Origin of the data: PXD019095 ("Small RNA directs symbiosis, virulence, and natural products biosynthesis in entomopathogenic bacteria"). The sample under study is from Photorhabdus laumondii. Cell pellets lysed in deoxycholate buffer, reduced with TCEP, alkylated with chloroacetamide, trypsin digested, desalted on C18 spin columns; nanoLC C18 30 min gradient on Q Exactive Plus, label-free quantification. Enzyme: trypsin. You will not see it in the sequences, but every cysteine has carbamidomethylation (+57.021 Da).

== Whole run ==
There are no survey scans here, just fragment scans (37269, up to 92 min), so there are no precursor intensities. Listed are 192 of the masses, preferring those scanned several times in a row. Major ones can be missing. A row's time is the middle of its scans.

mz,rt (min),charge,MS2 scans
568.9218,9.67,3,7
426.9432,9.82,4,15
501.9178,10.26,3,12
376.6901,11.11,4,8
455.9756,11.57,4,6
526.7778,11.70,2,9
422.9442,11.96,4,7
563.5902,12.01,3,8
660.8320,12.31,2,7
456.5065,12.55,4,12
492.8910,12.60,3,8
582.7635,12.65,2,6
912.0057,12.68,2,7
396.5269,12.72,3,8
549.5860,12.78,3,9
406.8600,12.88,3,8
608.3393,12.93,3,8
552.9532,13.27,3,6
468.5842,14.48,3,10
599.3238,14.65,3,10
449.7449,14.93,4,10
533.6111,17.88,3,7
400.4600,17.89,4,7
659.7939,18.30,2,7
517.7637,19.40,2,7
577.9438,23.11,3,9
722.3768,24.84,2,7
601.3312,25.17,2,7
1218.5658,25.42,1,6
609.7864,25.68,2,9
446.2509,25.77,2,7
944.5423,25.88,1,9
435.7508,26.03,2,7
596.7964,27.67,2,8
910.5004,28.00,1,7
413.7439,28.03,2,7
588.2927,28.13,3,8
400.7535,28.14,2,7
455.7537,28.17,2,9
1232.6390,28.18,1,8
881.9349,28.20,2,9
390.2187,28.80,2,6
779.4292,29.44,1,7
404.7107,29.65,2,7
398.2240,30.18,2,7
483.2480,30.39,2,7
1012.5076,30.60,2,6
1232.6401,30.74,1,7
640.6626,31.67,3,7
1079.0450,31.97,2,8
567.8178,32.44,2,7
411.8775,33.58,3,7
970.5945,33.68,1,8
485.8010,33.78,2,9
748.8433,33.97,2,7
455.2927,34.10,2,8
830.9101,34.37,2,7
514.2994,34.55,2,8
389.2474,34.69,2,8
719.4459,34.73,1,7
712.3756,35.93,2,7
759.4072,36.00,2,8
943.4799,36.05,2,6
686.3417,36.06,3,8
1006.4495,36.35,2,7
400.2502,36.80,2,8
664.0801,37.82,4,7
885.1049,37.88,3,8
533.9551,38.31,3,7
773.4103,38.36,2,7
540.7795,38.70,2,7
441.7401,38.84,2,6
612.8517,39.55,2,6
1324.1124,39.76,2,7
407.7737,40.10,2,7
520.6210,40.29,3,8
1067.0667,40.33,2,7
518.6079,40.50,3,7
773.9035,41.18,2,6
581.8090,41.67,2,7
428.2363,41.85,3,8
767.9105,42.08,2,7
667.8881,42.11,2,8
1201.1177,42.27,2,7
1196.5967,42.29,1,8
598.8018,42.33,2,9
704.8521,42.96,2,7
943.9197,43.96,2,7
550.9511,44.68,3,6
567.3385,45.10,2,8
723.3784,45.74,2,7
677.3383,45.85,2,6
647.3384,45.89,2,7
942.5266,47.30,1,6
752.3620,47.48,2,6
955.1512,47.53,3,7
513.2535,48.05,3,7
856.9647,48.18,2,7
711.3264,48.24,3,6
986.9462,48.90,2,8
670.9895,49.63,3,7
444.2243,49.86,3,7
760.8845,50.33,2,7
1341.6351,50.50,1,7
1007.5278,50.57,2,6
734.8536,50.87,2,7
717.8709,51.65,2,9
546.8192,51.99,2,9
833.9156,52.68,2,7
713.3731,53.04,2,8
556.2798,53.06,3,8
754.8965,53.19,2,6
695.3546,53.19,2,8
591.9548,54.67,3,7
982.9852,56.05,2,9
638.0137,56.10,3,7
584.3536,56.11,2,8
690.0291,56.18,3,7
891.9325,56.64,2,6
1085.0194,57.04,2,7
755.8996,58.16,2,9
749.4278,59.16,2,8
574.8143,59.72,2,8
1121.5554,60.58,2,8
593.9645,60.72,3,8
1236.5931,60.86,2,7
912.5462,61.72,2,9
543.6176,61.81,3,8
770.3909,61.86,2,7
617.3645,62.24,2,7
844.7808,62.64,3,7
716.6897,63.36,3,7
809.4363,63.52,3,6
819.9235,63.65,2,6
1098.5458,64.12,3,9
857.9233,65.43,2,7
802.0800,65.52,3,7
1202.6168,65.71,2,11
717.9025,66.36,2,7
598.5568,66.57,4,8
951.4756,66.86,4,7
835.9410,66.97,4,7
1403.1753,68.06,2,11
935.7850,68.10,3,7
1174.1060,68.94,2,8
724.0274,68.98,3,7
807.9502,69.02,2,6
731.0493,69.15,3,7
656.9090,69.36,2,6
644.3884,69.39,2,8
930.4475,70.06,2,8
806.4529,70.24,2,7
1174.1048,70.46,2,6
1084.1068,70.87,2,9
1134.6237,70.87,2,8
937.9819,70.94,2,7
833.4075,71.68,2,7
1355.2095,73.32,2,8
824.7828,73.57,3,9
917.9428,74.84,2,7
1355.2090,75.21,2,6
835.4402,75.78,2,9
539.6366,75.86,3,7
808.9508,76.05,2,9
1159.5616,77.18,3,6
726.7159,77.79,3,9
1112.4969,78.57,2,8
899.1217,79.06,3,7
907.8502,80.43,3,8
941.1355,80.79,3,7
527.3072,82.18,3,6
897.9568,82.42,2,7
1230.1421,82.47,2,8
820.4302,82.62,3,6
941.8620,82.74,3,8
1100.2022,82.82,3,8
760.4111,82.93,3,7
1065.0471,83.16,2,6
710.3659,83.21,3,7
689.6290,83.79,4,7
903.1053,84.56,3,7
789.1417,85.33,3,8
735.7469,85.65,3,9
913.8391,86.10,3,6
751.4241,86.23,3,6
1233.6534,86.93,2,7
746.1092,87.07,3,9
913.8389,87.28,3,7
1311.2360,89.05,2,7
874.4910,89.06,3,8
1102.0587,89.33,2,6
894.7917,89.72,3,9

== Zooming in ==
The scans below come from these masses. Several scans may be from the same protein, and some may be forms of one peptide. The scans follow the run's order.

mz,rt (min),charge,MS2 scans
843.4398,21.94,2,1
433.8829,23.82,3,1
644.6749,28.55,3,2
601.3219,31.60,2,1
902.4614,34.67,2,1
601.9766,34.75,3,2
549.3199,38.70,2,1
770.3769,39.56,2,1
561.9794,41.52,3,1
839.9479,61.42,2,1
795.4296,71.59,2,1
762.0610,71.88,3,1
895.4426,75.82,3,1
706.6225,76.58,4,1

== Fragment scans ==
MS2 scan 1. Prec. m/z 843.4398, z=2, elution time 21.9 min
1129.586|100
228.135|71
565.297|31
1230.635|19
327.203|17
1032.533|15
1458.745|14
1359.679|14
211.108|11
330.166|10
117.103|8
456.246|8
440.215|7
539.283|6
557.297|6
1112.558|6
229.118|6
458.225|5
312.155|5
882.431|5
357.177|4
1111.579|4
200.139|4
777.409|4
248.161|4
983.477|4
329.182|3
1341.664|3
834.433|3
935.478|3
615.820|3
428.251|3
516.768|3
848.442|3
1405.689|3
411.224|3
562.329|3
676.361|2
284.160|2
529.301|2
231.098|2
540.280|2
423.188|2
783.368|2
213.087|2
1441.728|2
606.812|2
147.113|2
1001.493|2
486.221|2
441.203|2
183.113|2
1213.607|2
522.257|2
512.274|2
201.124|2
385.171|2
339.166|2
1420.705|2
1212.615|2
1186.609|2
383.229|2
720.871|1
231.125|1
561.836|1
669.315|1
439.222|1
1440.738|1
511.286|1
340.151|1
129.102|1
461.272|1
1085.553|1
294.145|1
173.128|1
Peptide call: VQVETPPSATNTNVTK
P(correct): 0.99
Protein: DNA topoisomerase 4 subunit A (parC, A0A6L9JR24)
Fragment ions: 129.102 y1-H2O, 147.113 y1, 173.128 int(VT-CO), 183.113 int(VT-H2O), 200.139 a2, 201.124 int(VT), 211.108 b2-NH3, 213.087 int(ET-H2O), 228.135 b2, 229.118 int(VE), 231.098 int(ET), 248.161 y2, 312.155 int(VET-H2O), 327.203 b3, 330.166 int(VET), 339.166 int(QVE-H2O), 357.177 int(QVE), 428.251 a4, 439.222 b4-NH3, 456.246 b4, 458.225 int(QVET), 461.272 y4, 516.768 y10++, 529.301 a5, 539.283 b5-H2O, 540.280 b5-H2O isotope, 557.297 b5, 565.297 y11++, 606.812 y12-H2O++, 615.820 y12++, 676.361 y6, 720.871 y14-H2O++, 777.409 y7, 834.433 prec-H2O++, 848.442 y8, 935.478 y9, 1032.533 y10, 1111.579 y11-H2O, 1112.558 y11-NH3, 1129.586 y11, 1212.615 y12-H2O, 1213.607 y12-NH3, 1230.635 y12, 1341.664 y13-H2O, 1359.679 y13, 1420.705 b14-H2O, 1440.738 y14-H2O, 1441.728 y14-NH3, 1458.745 y14

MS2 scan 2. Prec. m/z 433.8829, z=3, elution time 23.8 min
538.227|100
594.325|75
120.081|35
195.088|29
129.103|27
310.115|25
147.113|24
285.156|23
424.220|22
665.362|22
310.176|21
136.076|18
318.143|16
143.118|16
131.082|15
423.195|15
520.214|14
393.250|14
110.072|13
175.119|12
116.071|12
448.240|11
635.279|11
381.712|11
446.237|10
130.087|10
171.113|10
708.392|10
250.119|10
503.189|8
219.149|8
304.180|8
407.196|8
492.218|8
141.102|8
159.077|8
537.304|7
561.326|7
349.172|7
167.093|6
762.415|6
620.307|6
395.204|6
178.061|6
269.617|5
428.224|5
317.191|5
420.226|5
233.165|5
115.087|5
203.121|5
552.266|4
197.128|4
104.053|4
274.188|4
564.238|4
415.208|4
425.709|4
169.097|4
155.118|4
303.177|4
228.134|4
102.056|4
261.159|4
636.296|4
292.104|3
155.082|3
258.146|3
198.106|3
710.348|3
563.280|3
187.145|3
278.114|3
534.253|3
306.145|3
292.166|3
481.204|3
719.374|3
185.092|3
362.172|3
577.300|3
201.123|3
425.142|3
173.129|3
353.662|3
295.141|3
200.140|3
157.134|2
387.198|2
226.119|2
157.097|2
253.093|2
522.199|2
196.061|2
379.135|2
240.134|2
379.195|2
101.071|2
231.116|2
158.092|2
Peptide call: GHDIDPAGLNYK
P(correct): 0.99
Protein: DNA topoisomerase 4 subunit A (parC, A0A6L9JR24)
Fragment ions: 110.072 immonium H, 129.103 y1-H2O, 130.087 y1-NH3, 136.076 immonium Y, 141.102 int(PA-CO), 143.118 int(GL-CO), 147.113 y1, 167.093 a2, 169.097 int(PA), 171.113 int(GL), 195.088 b2, 200.140 int(LN-CO), 226.119 int(PAG), 228.134 int(LN), 250.119 int(NY-CO), 253.093 int(HD), 269.617 b5++, 278.114 int(NY), 285.156 int(GLN), 292.104 b3-H2O, 292.166 y2-H2O, 310.115 b3, 310.176 y2, 318.143 b6++, 353.662 b7++, 381.712 y7++, 395.204 a4, 407.196 y3-NH3, 423.195 b4, 424.220 y3, 481.204 int(HDID), 520.214 b5-H2O, 537.304 y4, 538.227 b5, 577.300 y5-NH3, 594.325 y5, 635.279 b6, 665.362 y6, 762.415 y7

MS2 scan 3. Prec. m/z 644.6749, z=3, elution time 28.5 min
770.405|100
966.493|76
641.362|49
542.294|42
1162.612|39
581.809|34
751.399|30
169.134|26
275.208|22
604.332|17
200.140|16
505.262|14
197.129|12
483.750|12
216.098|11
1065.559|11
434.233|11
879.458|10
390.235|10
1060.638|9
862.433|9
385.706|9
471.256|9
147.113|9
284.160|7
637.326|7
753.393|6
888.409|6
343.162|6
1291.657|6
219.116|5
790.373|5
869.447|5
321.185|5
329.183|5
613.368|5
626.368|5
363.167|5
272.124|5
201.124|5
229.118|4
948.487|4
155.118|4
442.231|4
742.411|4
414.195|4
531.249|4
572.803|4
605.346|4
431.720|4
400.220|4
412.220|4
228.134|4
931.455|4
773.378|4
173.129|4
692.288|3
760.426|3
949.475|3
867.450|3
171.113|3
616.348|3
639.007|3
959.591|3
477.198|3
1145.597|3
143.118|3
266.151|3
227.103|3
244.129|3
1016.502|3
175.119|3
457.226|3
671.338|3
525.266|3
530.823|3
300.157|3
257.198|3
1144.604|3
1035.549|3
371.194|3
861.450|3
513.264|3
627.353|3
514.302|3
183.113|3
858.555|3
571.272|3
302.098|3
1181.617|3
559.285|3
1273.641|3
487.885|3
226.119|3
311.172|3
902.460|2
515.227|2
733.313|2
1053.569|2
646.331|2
Peptide call: KAEAAAVEPVSQFVDDKK
P(correct): 0.99
Protein: Polymer-forming cytoskeletal protein (GPY51_04770, A0A6L9JKJ5)
Fragment ions: 143.118 int(AV-CO), 147.113 y1, 169.134 int(PV-CO), 171.113 int(AV), 183.113 b2-NH3, 197.129 int(PV), 200.140 b2, 201.124 int(VE-CO), 216.098 int(SQ), 227.103 int(EP), 229.118 int(VE), 244.129 y4-H2O++, 257.198 y2-H2O, 266.151 int(PVS-H2O), 272.124 int(AEA), 275.208 y2, 284.160 int(PVS), 300.157 int(AVE), 311.172 b3-H2O, 321.185 b7++, 329.183 b3, 343.162 int(AEAA), 363.167 int(SQF), 371.194 int(AAVE), 385.706 b8++, 390.235 y3, 400.220 b4, 412.220 int(PVSQ), 431.720 y7-NH3++, 434.233 b9++, 471.256 b5, 477.198 int(FVDD), 505.262 y4, 514.302 a6, 525.266 b6-NH3, 542.294 b6, 559.285 int(PVSQF), 572.803 y10-H2O++, 581.809 y10++, 604.332 y5, 613.368 a7, 637.326 y11-H2O++, 641.362 b7, 646.331 y11++, 742.411 a8, 751.399 y6, 770.405 b8, 861.450 y7-H2O, 862.433 y7-NH3, 867.450 b9, 879.458 y7, 902.460 y17++, 1035.549 b11-H2O, 1053.569 b11, 1065.559 y9, 1144.604 y10-H2O, 1145.597 y10-H2O isotope, 1162.612 y10, 1181.617 b12, 1273.641 y11-H2O, 1291.657 y11

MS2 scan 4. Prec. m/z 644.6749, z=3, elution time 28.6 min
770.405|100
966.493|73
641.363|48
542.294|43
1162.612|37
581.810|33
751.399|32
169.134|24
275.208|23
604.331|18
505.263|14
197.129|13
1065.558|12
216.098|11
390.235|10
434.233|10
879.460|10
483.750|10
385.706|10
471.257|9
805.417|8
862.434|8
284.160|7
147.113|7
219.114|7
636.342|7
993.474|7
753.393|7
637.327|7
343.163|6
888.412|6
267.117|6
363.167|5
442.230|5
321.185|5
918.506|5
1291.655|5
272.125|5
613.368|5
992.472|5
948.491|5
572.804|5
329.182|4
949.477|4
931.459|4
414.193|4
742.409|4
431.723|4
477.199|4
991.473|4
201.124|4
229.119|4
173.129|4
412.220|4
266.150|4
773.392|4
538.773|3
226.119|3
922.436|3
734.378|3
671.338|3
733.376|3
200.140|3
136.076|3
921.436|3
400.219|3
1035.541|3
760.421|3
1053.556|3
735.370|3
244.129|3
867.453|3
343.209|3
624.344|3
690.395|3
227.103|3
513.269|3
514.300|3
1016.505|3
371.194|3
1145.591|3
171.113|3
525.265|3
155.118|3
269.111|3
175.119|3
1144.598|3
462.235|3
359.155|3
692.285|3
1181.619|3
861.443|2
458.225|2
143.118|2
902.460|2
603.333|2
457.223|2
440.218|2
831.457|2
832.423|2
The same precursor as scan 3 and at about the same time. Shared peaks include that scan's y5, y6, y7, y9, y10, y10++, y11 and y17++.
Peptide call: KAEAAAVEPVSQFVDDKK
P(correct): 0.99
Protein: Polymer-forming cytoskeletal protein (GPY51_04770, A0A6L9JKJ5)
Fragment ions: 143.118 int(AV-CO), 147.113 y1, 169.134 int(PV-CO), 171.113 int(AV), 197.129 int(PV), 200.140 b2, 201.124 int(VE-CO), 216.098 int(SQ), 227.103 int(EP), 229.119 int(VE), 244.129 y4-H2O++, 266.150 int(PVS-H2O), 272.125 int(AEA), 275.208 y2, 284.160 int(PVS), 321.185 b7++, 329.182 b3, 343.163 int(AEAA), 359.155 int(DDK), 363.167 int(SQF), 371.194 int(AAVE), 385.706 b8++, 390.235 y3, 400.219 b4, 412.220 int(PVSQ), 431.723 y7-NH3++, 434.233 b9++, 458.225 int(VDDK), 462.235 int(VSQF), 471.257 b5, 477.199 int(FVDD), 505.263 y4, 514.300 a6, 525.265 b6-NH3, 542.294 b6, 572.804 y10-H2O++, 581.810 y10++, 604.331 y5, 613.368 a7, 637.327 y11-H2O++, 641.363 b7, 734.378 y6-NH3, 735.370 y6-NH3 isotope, 742.409 a8, 751.399 y6, 770.405 b8, 861.443 y7-H2O, 862.434 y7-NH3, 867.453 b9, 879.460 y7, 902.460 y17++, 1035.541 b11-H2O, 1053.556 b11, 1065.558 y9, 1144.598 y10-H2O, 1145.591 y10-NH3, 1162.612 y10, 1181.619 b12, 1291.655 y11
Probably mixed in: ENKLDAYIPAR [z=2] - 175.119 y1, 343.209 y3, 671.338 b6, 690.395 y6, 805.417 y7, 918.506 y8

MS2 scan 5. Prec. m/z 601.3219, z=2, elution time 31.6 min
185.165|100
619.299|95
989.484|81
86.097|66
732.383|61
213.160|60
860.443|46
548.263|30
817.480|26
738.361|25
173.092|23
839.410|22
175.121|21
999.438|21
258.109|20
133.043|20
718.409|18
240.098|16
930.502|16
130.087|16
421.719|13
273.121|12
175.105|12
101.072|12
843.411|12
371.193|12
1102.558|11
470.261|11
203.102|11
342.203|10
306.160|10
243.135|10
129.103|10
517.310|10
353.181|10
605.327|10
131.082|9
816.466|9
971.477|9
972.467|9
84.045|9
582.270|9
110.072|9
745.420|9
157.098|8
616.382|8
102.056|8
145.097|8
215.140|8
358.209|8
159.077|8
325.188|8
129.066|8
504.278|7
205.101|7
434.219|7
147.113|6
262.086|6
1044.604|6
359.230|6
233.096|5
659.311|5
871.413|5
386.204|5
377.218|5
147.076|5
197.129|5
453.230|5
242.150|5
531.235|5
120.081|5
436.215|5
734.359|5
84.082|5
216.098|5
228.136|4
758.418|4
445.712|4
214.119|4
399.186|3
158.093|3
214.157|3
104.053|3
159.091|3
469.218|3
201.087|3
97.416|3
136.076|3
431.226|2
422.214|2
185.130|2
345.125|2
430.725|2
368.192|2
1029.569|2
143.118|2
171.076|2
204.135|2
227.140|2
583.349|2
Peptide call: VLEQIANQMR
P(correct): 0.99
Protein: DNA topoisomerase 4 subunit A (parC, A0A6L9JR24)
Fragment ions: 84.045 immonium E-H2O, 86.097 immonium L/I, 101.072 immonium Q, 102.056 immonium E, 104.053 immonium M, 158.093 y1-NH3, 175.121 y1, 185.130 int(IA), 185.165 a2, 213.160 b2, 214.157 int(QI-CO), 215.140 int(LE-CO), 240.098 int(EQ-H2O), 242.150 int(QI), 243.135 int(LE), 258.109 int(EQ), 306.160 y2, 342.203 b3, 353.181 int(LEQ-H2O), 371.193 int(LEQ), 422.214 y7-NH3++, 430.725 y7++, 431.226 y7++ isotope, 434.219 y3, 470.261 b4, 531.235 y4-NH3, 548.263 y4, 583.349 b5, 619.299 y5, 732.383 y6, 843.411 y7-NH3, 860.443 y7, 971.477 y8-H2O, 972.467 y8-NH3, 989.484 y8
Probably mixed in: TTCTGVEMFR [z=2] - 203.102 b2, 453.230 y3, 582.270 y4, 738.361 y6, 839.410 y7, 999.438 y8

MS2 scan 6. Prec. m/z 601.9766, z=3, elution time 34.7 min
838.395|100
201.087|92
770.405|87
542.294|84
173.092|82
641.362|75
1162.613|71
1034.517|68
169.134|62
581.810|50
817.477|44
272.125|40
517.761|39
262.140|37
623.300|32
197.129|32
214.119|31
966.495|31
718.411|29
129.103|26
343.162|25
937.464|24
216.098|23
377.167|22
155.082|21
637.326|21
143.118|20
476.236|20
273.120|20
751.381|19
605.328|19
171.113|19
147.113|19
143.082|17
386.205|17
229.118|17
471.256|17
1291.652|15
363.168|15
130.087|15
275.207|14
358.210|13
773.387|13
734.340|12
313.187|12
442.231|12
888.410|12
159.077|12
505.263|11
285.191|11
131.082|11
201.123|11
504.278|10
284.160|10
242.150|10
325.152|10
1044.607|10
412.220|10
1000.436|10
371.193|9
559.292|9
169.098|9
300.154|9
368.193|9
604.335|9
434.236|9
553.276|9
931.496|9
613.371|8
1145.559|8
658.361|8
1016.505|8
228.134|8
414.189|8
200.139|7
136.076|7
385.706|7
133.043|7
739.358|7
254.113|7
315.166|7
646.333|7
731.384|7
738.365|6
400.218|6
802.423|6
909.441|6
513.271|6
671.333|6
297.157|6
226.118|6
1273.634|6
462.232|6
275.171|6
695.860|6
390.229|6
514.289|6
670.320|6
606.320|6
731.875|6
Compared with scan 3, this peptide measures about 128.09 Da lighter. The peaks in common include scan 3's b4, b5, b6, b7, b8, b8++, b9++ and y1. Shifted by that mass: scan 3's y3 to 262.140 (y2 here), y4 to 377.167 (y3 here), y5 to 476.236 (y4 here), y6 to 623.300 (y5 here), y9 to 937.464 (y8 here).
Peptide call: KAEAAAVEPVSQFVDDK
P(correct): 0.98
Protein: Polymer-forming cytoskeletal protein (GPY51_04770, A0A6L9JKJ5)
Fragment ions: 129.103 y1-H2O, 130.087 y1-NH3, 147.113 y1, 200.139 b2, 214.119 int(AAA), 242.150 int(AAV), 254.113 int(AEA-H2O), 262.140 y2, 272.125 int(AEA), 284.160 int(PVS), 297.157 int(VSQ-H2O), 300.154 int(AVE), 313.187 int(AAAV), 315.166 int(VSQ), 343.162 int(AEAA), 363.168 int(SQF), 371.193 int(AAVE), 377.167 y3, 385.706 b8++, 400.218 b4, 412.220 int(PVSQ), 434.236 b9++, 462.232 int(VSQF), 471.256 b5, 476.236 y4, 517.761 y9++, 542.294 b6, 559.292 int(PVSQF), 613.371 a7, 623.300 y5, 641.362 b7, 658.361 int(PVSQFV), 734.340 y6-NH3, 770.405 b8, 838.395 y7, 937.464 y8, 1016.505 y9-H2O, 1034.517 y9

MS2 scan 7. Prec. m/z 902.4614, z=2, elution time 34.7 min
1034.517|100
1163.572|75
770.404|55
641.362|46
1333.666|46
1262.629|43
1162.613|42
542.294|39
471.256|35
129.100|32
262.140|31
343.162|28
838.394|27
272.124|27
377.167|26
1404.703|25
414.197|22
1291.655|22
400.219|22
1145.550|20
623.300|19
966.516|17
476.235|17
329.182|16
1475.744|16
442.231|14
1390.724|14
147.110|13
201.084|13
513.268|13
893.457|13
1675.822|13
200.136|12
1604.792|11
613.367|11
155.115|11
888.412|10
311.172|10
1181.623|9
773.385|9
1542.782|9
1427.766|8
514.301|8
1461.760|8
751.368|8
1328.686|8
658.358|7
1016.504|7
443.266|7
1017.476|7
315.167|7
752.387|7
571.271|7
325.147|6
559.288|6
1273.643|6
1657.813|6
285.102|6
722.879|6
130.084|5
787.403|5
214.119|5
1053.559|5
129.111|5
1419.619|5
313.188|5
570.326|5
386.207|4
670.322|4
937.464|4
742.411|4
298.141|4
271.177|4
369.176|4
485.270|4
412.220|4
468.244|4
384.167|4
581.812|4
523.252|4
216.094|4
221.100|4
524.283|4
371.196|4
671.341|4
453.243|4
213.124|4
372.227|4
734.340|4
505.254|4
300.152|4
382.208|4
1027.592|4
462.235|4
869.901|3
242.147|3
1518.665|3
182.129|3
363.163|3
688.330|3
The same neutral mass as scan 6, in a different charge state and at about the same time. The peaks in common include that scan's b8, y2, y3, y4, y5, y7, y8 and y9.
Peptide call: KAEAAAVEPVSQFVDDK
P(correct): 0.99
Protein: Polymer-forming cytoskeletal protein (GPY51_04770, A0A6L9JKJ5)
Fragment ions: 129.100 y1-H2O, 182.129 b2-H2O, 201.084 int(AE), 214.119 int(AAA), 216.094 int(SQ), 242.147 int(AAV), 262.140 y2, 272.124 int(AEA), 300.152 int(AVE), 311.172 b3-H2O, 313.188 int(AAAV), 315.167 int(VSQ), 329.182 b3, 343.162 int(AEAA), 363.163 int(SQF), 371.196 int(AAVE), 372.227 a4, 377.167 y3, 382.208 b4-H2O, 400.219 b4, 412.220 int(PVSQ), 443.266 a5, 453.243 b5-H2O, 462.235 int(VSQF), 471.256 b5, 476.235 y4, 514.301 a6, 524.283 b6-H2O, 542.294 b6, 559.288 int(PVSQF), 613.367 a7, 623.300 y5, 641.362 b7, 658.358 int(PVSQFV), 734.340 y6-NH3, 742.411 a8, 751.368 y6, 770.404 b8, 838.394 y7, 893.457 prec-H2O++, 937.464 y8, 1016.504 y9-H2O, 1034.517 y9, 1053.559 b11, 1145.550 y10-H2O, 1181.623 b12, 1262.629 y11, 1328.686 b13, 1333.666 y12, 1404.703 y13, 1427.766 b14, 1475.744 y14, 1542.782 b15, 1604.792 y15, 1657.813 b16, 1675.822 y16

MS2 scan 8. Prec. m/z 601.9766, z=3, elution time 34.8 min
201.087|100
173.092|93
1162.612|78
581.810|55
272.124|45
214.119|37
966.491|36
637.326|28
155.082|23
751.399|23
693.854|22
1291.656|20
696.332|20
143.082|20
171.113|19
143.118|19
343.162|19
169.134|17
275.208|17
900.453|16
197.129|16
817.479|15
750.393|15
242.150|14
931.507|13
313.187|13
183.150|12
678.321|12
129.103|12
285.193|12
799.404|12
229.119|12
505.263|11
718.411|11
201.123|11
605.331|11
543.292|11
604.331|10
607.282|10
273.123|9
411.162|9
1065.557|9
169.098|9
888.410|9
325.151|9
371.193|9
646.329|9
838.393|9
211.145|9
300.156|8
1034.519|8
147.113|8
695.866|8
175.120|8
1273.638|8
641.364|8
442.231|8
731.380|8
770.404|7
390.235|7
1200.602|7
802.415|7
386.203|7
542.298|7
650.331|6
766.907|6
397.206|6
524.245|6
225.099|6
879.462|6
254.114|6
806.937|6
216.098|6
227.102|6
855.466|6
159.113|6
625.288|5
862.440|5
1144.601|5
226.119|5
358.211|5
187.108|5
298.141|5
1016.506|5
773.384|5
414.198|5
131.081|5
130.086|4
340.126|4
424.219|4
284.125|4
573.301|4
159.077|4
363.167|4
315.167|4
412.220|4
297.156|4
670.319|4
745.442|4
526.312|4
Against scan 3, the neutral mass is about 128.09 Da lighter. Recurring here: scan 3's y5, y6, y7, y9, y10, y10++, y11 and y11++. Shifted by that mass: that scan's b3 to 201.087 (b2 here), b4 to 272.124 (b3 here), b5 to 343.162 (b4 here), b6 to 414.198 (b5 here).
Peptide call: AEAAAVEPVSQFVDDKK
P(correct): 0.99
Protein: Polymer-forming cytoskeletal protein (GPY51_04770, A0A6L9JKJ5)
Fragment ions: 129.103 y1-H2O, 130.086 y1-NH3, 143.082 int(AA), 143.118 int(AV-CO), 147.113 y1, 169.134 int(PV-CO), 171.113 int(AV), 173.092 a2, 187.108 y3-NH3++, 197.129 int(PV), 201.087 b2, 201.123 int(VE-CO), 214.119 int(AAA), 216.098 int(SQ), 227.102 int(EP), 229.119 int(VE), 242.150 int(AAV), 254.114 b3-H2O, 272.124 b3, 273.123 b3 isotope, 275.208 y2, 300.156 int(AVE), 313.187 int(AAAV), 315.167 a4, 325.151 b4-H2O, 343.162 b4, 363.167 int(SQF), 371.193 int(AAVE), 386.203 a5, 390.235 y3, 397.206 int(AVEP), 412.220 int(PVSQ), 414.198 b5, 505.263 y4, 573.301 y10-NH3++, 581.810 y10++, 604.331 y5, 637.326 y11-H2O++, 646.329 y11++, 695.866 y12++, 731.380 y13++, 751.399 y6, 766.907 y14++, 802.415 y15++, 862.440 y7-NH3, 879.462 y7, 966.491 y8, 1065.557 y9, 1144.601 y10-H2O, 1162.612 y10, 1200.602 b12, 1273.638 y11-H2O, 1291.656 y11

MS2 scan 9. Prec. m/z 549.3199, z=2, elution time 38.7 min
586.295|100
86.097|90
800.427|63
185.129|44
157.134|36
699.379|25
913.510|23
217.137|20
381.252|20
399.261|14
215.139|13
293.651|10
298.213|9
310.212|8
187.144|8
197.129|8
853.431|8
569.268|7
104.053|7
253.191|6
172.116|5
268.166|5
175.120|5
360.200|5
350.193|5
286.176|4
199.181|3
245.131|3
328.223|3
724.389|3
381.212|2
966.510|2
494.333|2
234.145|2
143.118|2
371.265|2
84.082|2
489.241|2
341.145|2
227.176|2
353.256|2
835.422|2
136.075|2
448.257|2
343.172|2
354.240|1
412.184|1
Peptide call: ALITLPENAR
P(correct): 0.99
Protein: DNA topoisomerase 4 subunit A (parC, A0A6L9JR24)
Fragment ions: 86.097 immonium L/I, 157.134 a2, 175.120 y1, 185.129 b2, 187.144 int(IT-CO), 197.129 int(IT-H2O), 199.181 int(LI-CO), 215.139 int(IT), 227.176 int(LI), 293.651 y5++, 298.213 b3, 310.212 int(LIT-H2O), 328.223 int(LIT), 341.145 int(PEN), 343.172 y3-NH3, 350.193 y6++, 360.200 y3, 371.265 a4, 381.252 b4-H2O, 399.261 b4, 412.184 int(PENA), 448.257 y8-H2O++, 489.241 y4, 494.333 b5-H2O, 569.268 y5-NH3, 586.295 y5, 699.379 y6, 800.427 y7, 913.510 y8
Probably mixed in: MIEETIFSK [z=2] - 234.145 y2, 245.131 b2, 381.212 y3, 724.389 y6, 853.431 y7, 966.510 y8

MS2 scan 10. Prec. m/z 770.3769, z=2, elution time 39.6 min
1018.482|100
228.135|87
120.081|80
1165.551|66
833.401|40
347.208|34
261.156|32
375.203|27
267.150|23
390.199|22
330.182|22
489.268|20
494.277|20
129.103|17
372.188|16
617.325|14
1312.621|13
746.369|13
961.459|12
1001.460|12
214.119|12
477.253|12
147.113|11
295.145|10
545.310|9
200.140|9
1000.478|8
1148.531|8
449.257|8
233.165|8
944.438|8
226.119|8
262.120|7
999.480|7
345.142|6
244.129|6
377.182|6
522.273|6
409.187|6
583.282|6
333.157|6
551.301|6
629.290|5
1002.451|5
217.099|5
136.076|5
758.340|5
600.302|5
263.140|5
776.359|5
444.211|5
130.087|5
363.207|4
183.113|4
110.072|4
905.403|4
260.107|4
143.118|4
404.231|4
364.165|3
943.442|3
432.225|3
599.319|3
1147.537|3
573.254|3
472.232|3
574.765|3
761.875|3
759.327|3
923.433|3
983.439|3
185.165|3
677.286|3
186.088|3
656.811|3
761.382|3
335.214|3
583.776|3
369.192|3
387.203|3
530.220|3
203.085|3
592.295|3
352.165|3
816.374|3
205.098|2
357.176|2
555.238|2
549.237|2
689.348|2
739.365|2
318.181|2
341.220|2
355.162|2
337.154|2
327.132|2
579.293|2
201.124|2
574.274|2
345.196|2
Peptide call: GGLFFGQSEQVENK
P(correct): 0.99
Protein: Polymer-forming cytoskeletal protein (GPY51_04770, A0A6L9JKJ5)
Fragment ions: 120.081 immonium F, 129.103 y1-H2O, 130.087 y1-NH3, 147.113 y1, 186.088 int(GQ), 200.140 a3, 205.098 int(FG), 228.135 b3, 244.129 y2-NH3, 261.156 y2, 267.150 int(FF-CO), 295.145 int(FF), 318.181 int(GLF), 327.132 int(QSE-H2O), 333.157 int(FGQ), 345.142 int(QSE), 347.208 a4, 352.165 int(FFG), 357.176 int(EQV), 372.188 y3-H2O, 375.203 b4, 390.199 y3, 444.211 int(SEQV), 489.268 y4, 494.277 a5, 522.273 b5, 551.301 a6, 574.274 y10-H2O++, 574.765 y10-NH3++, 579.293 b6, 583.282 y10++, 583.776 y10++ isotope, 599.319 y5-H2O, 600.302 y5-NH3, 617.325 y5, 656.811 y11++, 689.348 b7-H2O, 746.369 y6, 816.374 y7-NH3, 833.401 y7, 923.433 b9, 943.442 y8-H2O, 944.438 y8-NH3, 961.459 y8, 1000.478 y9-H2O, 1001.460 y9-NH3, 1002.451 y9-NH3 isotope, 1018.482 y9, 1147.537 y10-H2O, 1148.531 y10-NH3, 1165.551 y10, 1312.621 y11

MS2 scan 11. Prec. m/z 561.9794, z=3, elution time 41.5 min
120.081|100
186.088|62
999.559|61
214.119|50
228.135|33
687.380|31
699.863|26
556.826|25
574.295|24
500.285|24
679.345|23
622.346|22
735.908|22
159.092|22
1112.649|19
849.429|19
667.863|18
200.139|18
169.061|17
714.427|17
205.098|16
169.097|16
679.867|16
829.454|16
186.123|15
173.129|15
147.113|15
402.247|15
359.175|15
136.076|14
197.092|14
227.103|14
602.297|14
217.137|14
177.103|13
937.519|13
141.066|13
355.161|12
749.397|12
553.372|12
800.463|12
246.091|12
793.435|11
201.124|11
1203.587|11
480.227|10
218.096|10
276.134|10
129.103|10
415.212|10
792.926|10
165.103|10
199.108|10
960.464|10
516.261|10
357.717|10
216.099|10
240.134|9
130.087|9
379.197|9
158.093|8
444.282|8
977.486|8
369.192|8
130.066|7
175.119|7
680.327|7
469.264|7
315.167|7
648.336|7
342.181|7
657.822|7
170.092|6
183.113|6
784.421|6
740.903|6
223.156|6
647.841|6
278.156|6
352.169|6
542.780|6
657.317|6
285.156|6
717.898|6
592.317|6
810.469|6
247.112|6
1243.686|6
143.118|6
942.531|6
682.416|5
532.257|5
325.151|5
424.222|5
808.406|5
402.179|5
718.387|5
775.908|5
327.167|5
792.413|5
Peptide call: VNLNMIGLDNRPTVK
P(correct): 0.99
Protein: DNA topoisomerase 4 subunit A (parC, A0A6L9JR24)
Fragment ions: 129.103 y1-H2O, 130.087 y1-NH3, 147.113 y1, 186.123 a2, 197.092 b2-NH3, 214.119 b2, 342.181 int(NLN), 357.717 y6++, 359.175 int(LNM), 424.222 b4-NH3, 444.282 y4, 500.285 y9++, 556.826 y10++, 622.346 y11++, 714.427 y6, 735.908 y13++, 784.421 y14-NH3++, 792.926 y14++, 793.435 y14++ isotope, 829.454 y7, 942.531 y8, 999.559 y9, 1112.649 y10, 1243.686 y11
Probably mixed in: FGFQPEQGLYTHMK [z=3] - 205.098 b2, 278.156 y2, 352.169 b3, 415.212 y3, 480.227 b4, 516.261 y4, 792.413 y6, 849.429 y7, 977.486 y8, 1203.587 y10

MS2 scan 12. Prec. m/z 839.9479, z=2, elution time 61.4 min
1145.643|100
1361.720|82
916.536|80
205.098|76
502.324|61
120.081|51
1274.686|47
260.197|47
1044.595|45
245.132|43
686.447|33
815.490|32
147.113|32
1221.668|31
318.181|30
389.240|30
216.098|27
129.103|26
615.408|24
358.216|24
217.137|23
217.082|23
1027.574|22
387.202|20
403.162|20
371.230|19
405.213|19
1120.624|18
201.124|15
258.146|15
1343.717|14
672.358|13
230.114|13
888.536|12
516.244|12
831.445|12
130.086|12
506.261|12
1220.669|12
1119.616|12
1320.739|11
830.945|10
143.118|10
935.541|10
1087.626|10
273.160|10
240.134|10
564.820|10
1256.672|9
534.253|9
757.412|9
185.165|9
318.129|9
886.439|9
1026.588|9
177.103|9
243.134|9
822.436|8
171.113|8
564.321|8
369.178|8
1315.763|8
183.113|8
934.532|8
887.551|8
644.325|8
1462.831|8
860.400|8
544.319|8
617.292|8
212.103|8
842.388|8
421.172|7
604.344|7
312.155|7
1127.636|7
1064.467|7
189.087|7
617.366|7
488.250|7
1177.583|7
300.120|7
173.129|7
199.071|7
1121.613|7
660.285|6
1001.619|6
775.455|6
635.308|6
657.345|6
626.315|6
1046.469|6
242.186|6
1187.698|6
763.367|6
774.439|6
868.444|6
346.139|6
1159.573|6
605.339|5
Peptide call: FGLSETQTEAILELK
P(correct): 0.99
Protein: DNA topoisomerase 4 subunit A (parC, A0A6L9JR24)
Fragment ions: 120.081 immonium F, 129.103 y1-H2O, 130.086 y1-NH3, 143.118 int(GL-CO), 147.113 y1, 171.113 int(GL), 173.129 int(LS-CO), 177.103 a2, 183.113 int(LS-H2O), 189.087 int(SE-CO), 199.071 int(SE-H2O), 201.124 int(LS), 205.098 b2, 212.103 int(TQ-H2O), 217.082 int(SE), 230.114 int(TQ), 240.134 int(GLS-H2O), 242.186 y2-H2O, 243.134 int(LE), 258.146 int(GLS), 260.197 y2, 300.120 int(SET-H2O), 318.129 int(SET), 318.181 b3, 371.230 y3-H2O, 387.202 b4-H2O, 389.240 y3, 405.213 b4, 502.324 y4, 506.261 a5, 516.244 b5-H2O, 534.253 b5, 564.321 y10-H2O++, 564.820 y10-H2O++ isotope, 615.408 y5, 617.292 b6-H2O, 635.308 b6, 672.358 y12-H2O++, 686.447 y6, 757.412 y14-H2O++, 763.367 b7, 815.490 y7, 830.945 prec-H2O++, 831.445 prec-H2O++ isotope, 916.536 y8, 1026.588 y9-H2O, 1027.574 y9-NH3, 1044.595 y9, 1127.636 y10-H2O, 1145.643 y10, 1159.573 b11-H2O, 1177.583 b11, 1256.672 y11-H2O, 1274.686 y11, 1343.717 y12-H2O, 1361.720 y12

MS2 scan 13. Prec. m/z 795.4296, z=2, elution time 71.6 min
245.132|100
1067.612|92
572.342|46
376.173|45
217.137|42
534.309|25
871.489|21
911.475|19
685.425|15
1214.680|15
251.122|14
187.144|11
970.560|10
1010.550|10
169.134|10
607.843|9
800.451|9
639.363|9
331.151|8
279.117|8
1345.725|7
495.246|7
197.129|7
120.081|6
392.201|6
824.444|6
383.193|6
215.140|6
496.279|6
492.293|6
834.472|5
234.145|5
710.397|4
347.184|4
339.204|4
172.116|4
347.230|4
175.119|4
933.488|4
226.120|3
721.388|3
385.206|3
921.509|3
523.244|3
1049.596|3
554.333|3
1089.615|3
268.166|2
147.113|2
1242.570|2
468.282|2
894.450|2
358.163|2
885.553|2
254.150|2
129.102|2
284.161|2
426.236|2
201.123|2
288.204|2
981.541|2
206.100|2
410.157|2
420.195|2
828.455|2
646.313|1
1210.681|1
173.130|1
Peptide call: MLMFPVADLPQLSK
P(correct): 0.99
Protein: DNA topoisomerase 4 subunit A (parC, A0A6L9JR24)
Fragment ions: 120.081 immonium F, 129.102 y1-H2O, 147.113 y1, 169.134 int(PV-CO), 173.130 int(LS-CO), 197.129 int(PV), 201.123 int(LS), 217.137 a2, 226.120 int(PQ), 234.145 y2, 245.132 b2, 251.122 int(MF-CO), 268.166 int(PVA), 279.117 int(MF), 339.204 int(LPQ), 347.230 y3, 358.163 b3-H2O, 376.173 b3, 383.193 int(PVAD), 392.201 int(LMF), 426.236 int(PQLS), 495.246 a4, 496.279 int(PVADL), 523.244 b4, 534.309 y10++, 554.333 y5-H2O, 572.342 y5, 607.843 y11++, 685.425 y6, 721.388 y13-NH3++, 800.451 y7, 871.489 y8, 970.560 y9, 1049.596 y10-H2O, 1067.612 y10, 1214.680 y11, 1345.725 y12

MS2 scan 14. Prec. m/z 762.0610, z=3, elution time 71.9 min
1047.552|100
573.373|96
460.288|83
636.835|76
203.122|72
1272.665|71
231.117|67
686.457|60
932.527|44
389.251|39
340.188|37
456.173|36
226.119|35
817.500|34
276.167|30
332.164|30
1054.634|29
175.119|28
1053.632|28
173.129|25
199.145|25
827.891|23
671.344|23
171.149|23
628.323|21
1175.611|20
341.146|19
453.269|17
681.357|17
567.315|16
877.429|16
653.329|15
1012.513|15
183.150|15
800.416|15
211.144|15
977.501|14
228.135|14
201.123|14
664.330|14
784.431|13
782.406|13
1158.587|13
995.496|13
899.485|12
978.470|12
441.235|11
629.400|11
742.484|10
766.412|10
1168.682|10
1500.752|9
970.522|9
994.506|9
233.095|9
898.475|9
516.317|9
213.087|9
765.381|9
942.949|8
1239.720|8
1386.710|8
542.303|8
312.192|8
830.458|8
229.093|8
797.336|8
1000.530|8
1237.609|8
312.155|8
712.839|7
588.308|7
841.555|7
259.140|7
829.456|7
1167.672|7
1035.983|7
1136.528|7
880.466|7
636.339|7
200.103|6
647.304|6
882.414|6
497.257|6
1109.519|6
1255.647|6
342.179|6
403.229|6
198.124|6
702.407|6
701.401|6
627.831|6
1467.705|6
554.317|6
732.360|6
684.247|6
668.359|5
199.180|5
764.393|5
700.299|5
Peptide call: VMTPLEINNPQDDMLLAITR
P(correct): 0.99
Protein: DNA topoisomerase 4 subunit A (parC, A0A6L9JR24)
Fragment ions: 175.119 y1, 183.150 int(PL-CO), 198.124 int(PQ-CO), 203.122 a2, 211.144 int(PL), 226.119 int(PQ), 228.135 int(IN), 229.093 int(NN), 231.117 b2, 233.095 int(MT), 259.140 y2-NH3, 276.167 y2, 312.192 int(TPL), 332.164 b3, 340.188 int(PLE), 341.146 int(PQD), 342.179 int(INN), 389.251 y3, 441.235 int(TPLE), 453.269 int(PLEI), 456.173 int(PQDD), 460.288 y4, 542.303 b5, 567.315 int(PLEIN), 573.373 y5, 588.308 y10++, 627.831 y11-H2O++, 628.323 y11-NH3++, 636.835 y11++, 653.329 b6-H2O, 671.344 b6, 681.357 int(PLEINN), 686.457 y6, 700.299 int(PQDDML), 766.412 b7-H2O, 784.431 b7, 817.500 y7, 880.466 b8-H2O, 898.475 b8, 932.527 y8, 994.506 b9-H2O, 995.496 b9-NH3, 1012.513 b9, 1047.552 y9, 1158.587 y10-NH3, 1175.611 y10, 1255.647 y11-NH3, 1272.665 y11, 1386.710 y12, 1500.752 y13

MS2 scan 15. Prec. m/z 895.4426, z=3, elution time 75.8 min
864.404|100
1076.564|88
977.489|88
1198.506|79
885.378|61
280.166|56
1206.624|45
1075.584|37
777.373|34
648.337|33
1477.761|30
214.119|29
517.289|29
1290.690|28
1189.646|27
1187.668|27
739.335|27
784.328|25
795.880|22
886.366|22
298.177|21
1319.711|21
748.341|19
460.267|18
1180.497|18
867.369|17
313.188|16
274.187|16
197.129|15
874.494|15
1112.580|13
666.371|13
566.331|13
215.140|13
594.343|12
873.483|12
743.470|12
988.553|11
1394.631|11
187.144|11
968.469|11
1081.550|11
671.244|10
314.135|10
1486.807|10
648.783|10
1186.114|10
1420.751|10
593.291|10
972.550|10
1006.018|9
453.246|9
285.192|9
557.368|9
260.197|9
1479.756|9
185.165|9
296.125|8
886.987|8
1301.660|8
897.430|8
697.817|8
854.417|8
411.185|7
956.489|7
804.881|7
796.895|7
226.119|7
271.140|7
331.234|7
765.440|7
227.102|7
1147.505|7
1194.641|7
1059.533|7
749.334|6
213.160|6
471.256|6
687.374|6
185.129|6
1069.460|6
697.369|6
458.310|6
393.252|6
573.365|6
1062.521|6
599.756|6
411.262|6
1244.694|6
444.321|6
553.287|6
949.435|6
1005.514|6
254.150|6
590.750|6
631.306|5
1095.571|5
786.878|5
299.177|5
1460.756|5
Peptide call: AMSEHDITPSEPVTIVLSEMGWVR
P(correct): 0.99
Protein: DNA topoisomerase 4 subunit A (parC, A0A6L9JR24)
Fragment ions: 185.165 int(IV-CO), 187.144 int(IT-CO), 197.129 int(PV), 213.160 int(IV), 215.140 int(IT), 227.102 int(EP), 274.187 y2, 280.166 int(PVT-H2O), 296.125 int(PSE-H2O), 298.177 int(PVT), 299.177 int(PVT) isotope, 314.135 int(PSE), 411.185 int(PSEP), 411.262 int(PVTI), 460.267 y3, 517.289 y4, 590.750 b11-H2O++, 599.756 b11++, 631.306 y5-NH3, 671.244 b6, 697.817 b13++, 739.335 b14-H2O++, 748.341 b14++, 777.373 y6, 784.328 b7, 795.880 b15-H2O++, 804.881 b15++, 854.417 b16++, 864.404 y7, 867.369 b8-H2O, 885.378 b8, 886.366 b8 isotope, 977.489 y8, 1059.533 y9-NH3, 1069.460 b10, 1076.564 y9, 1180.497 b11-H2O, 1189.646 y10, 1198.506 b11, 1290.690 y11, 1394.631 b13, 1486.807 y13
Probably mixed in: GGVVGTLMSNMGLELALK [z=2] - 214.119 b3, 260.197 y2, 313.188 b4, 331.234 y3, 444.321 y4, 471.256 b6, 573.365 y5, 743.470 y7, 988.553 y9, 1075.584 y10, 1206.624 y11, 1319.711 y12, 1420.751 y13, 1477.761 y14

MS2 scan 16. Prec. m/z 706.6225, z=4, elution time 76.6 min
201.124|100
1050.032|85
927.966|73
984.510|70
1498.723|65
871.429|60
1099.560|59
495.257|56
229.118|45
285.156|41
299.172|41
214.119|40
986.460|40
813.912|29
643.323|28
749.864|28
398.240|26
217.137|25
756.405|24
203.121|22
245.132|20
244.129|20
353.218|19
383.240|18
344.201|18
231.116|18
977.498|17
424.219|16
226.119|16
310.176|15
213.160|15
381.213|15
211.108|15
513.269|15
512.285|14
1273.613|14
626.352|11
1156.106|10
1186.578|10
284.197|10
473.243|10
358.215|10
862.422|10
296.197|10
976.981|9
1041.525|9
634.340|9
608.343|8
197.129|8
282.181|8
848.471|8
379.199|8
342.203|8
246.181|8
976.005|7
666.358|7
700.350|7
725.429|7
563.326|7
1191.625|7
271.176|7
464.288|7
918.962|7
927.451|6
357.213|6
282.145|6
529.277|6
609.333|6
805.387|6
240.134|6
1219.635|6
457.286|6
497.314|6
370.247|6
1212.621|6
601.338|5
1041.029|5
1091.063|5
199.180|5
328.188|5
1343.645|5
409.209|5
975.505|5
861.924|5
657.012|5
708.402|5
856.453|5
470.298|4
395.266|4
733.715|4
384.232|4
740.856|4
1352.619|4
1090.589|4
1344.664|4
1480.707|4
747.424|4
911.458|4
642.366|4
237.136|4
Peptide call: EVVNALVMLLDKPQSSLDDLMEHVK
P(correct): 0.99
Protein: DNA topoisomerase 4 subunit A (parC, A0A6L9JR24)
Fragment ions: 201.124 a2, 203.121 int(VM-CO), 211.108 b2-H2O, 213.160 int(LV), 214.119 int(VN), 217.137 int(ML-CO), 226.119 int(PQ), 229.118 b2, 231.116 int(VM), 237.136 int(HV), 244.129 int(DK), 245.132 int(ML), 246.181 y2, 284.197 int(ALV), 285.156 int(VNA), 299.172 int(NAL), 310.176 b3-H2O, 328.188 b3, 342.203 int(LLD), 344.201 int(LVM), 357.213 int(LDK), 358.215 int(MLL), 383.240 y3, 398.240 int(VNAL), 424.219 b4-H2O, 457.286 int(LVML), 470.298 int(LLDK), 473.243 int(MLLD), 495.257 b5-H2O, 512.285 y4, 513.269 b5, 608.343 b6-H2O, 609.333 b6-NH3, 626.352 b6, 643.323 y5, 700.350 y18+++, 708.402 b7-NH3, 725.429 b7, 740.856 y13-H2O++, 749.864 y13++, 756.405 y6, 813.912 y14++, 856.453 b8, 862.422 y15-H2O++, 871.429 y7, 918.962 y16-H2O++, 927.966 y16++, 975.505 y17-H2O++, 976.005 y17-NH3++, 984.510 y17++, 986.460 y8, 1041.029 y18-H2O++, 1041.525 y18-NH3++, 1050.032 y18++, 1099.560 y9, 1156.106 y20++, 1186.578 y10, 1191.625 y21++, 1212.621 b22-NH3++, 1273.613 y11, 1480.707 y13-H2O, 1498.723 y13

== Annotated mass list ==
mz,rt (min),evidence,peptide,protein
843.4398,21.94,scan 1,VQVETPPSATNTNVTK,parC
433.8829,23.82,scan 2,GHDIDPAGLNYK,parC
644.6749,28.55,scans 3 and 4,KAEAAAVEPVSQFVDDKK,Polymer-forming cytoskeletal protein (A0A6L9JKJ5)
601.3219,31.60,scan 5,VLEQIANQMR,parC
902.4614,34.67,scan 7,KAEAAAVEPVSQFVDDK,Polymer-forming cytoskeletal protein (A0A6L9JKJ5)
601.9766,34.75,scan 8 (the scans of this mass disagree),AEAAAVEPVSQFVDDKK,Polymer-forming cytoskeletal protein (A0A6L9JKJ5)
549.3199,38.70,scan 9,ALITLPENAR,parC
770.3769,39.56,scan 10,GGLFFGQSEQVENK,Polymer-forming cytoskeletal protein (A0A6L9JKJ5)
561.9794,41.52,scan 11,VNLNMIGLDNRPTVK,parC
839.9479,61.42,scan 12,FGLSETQTEAILELK,parC
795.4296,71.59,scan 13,MLMFPVADLPQLSK,parC
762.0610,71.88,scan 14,VMTPLEINNPQDDMLLAITR,parC
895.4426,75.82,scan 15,AMSEHDITPSEPVTIVLSEMGWVR,parC
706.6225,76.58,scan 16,EVVNALVMLLDKPQSSLDDLMEHVK,parC

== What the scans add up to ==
- Scans 1, 2, 5, 9, 11, 12, 13, 14, 15 and 16: 10 peptides of DNA topoisomerase 4 subunit A (parC, A0A6L9JR24). These scans cover residues 191-215, 270-279, 331-345, 411-425, 492-515, 519-530, 624-653, 657-670 and 740-755 of its 755 residues.
- Scans 3, 4, 6, 7, 8 and 10: 4 peptides of Polymer-forming cytoskeletal protein (GPY51_04770, A0A6L9JKJ5). These scans cover residues 63-80 and 179-192 of its 219 residues.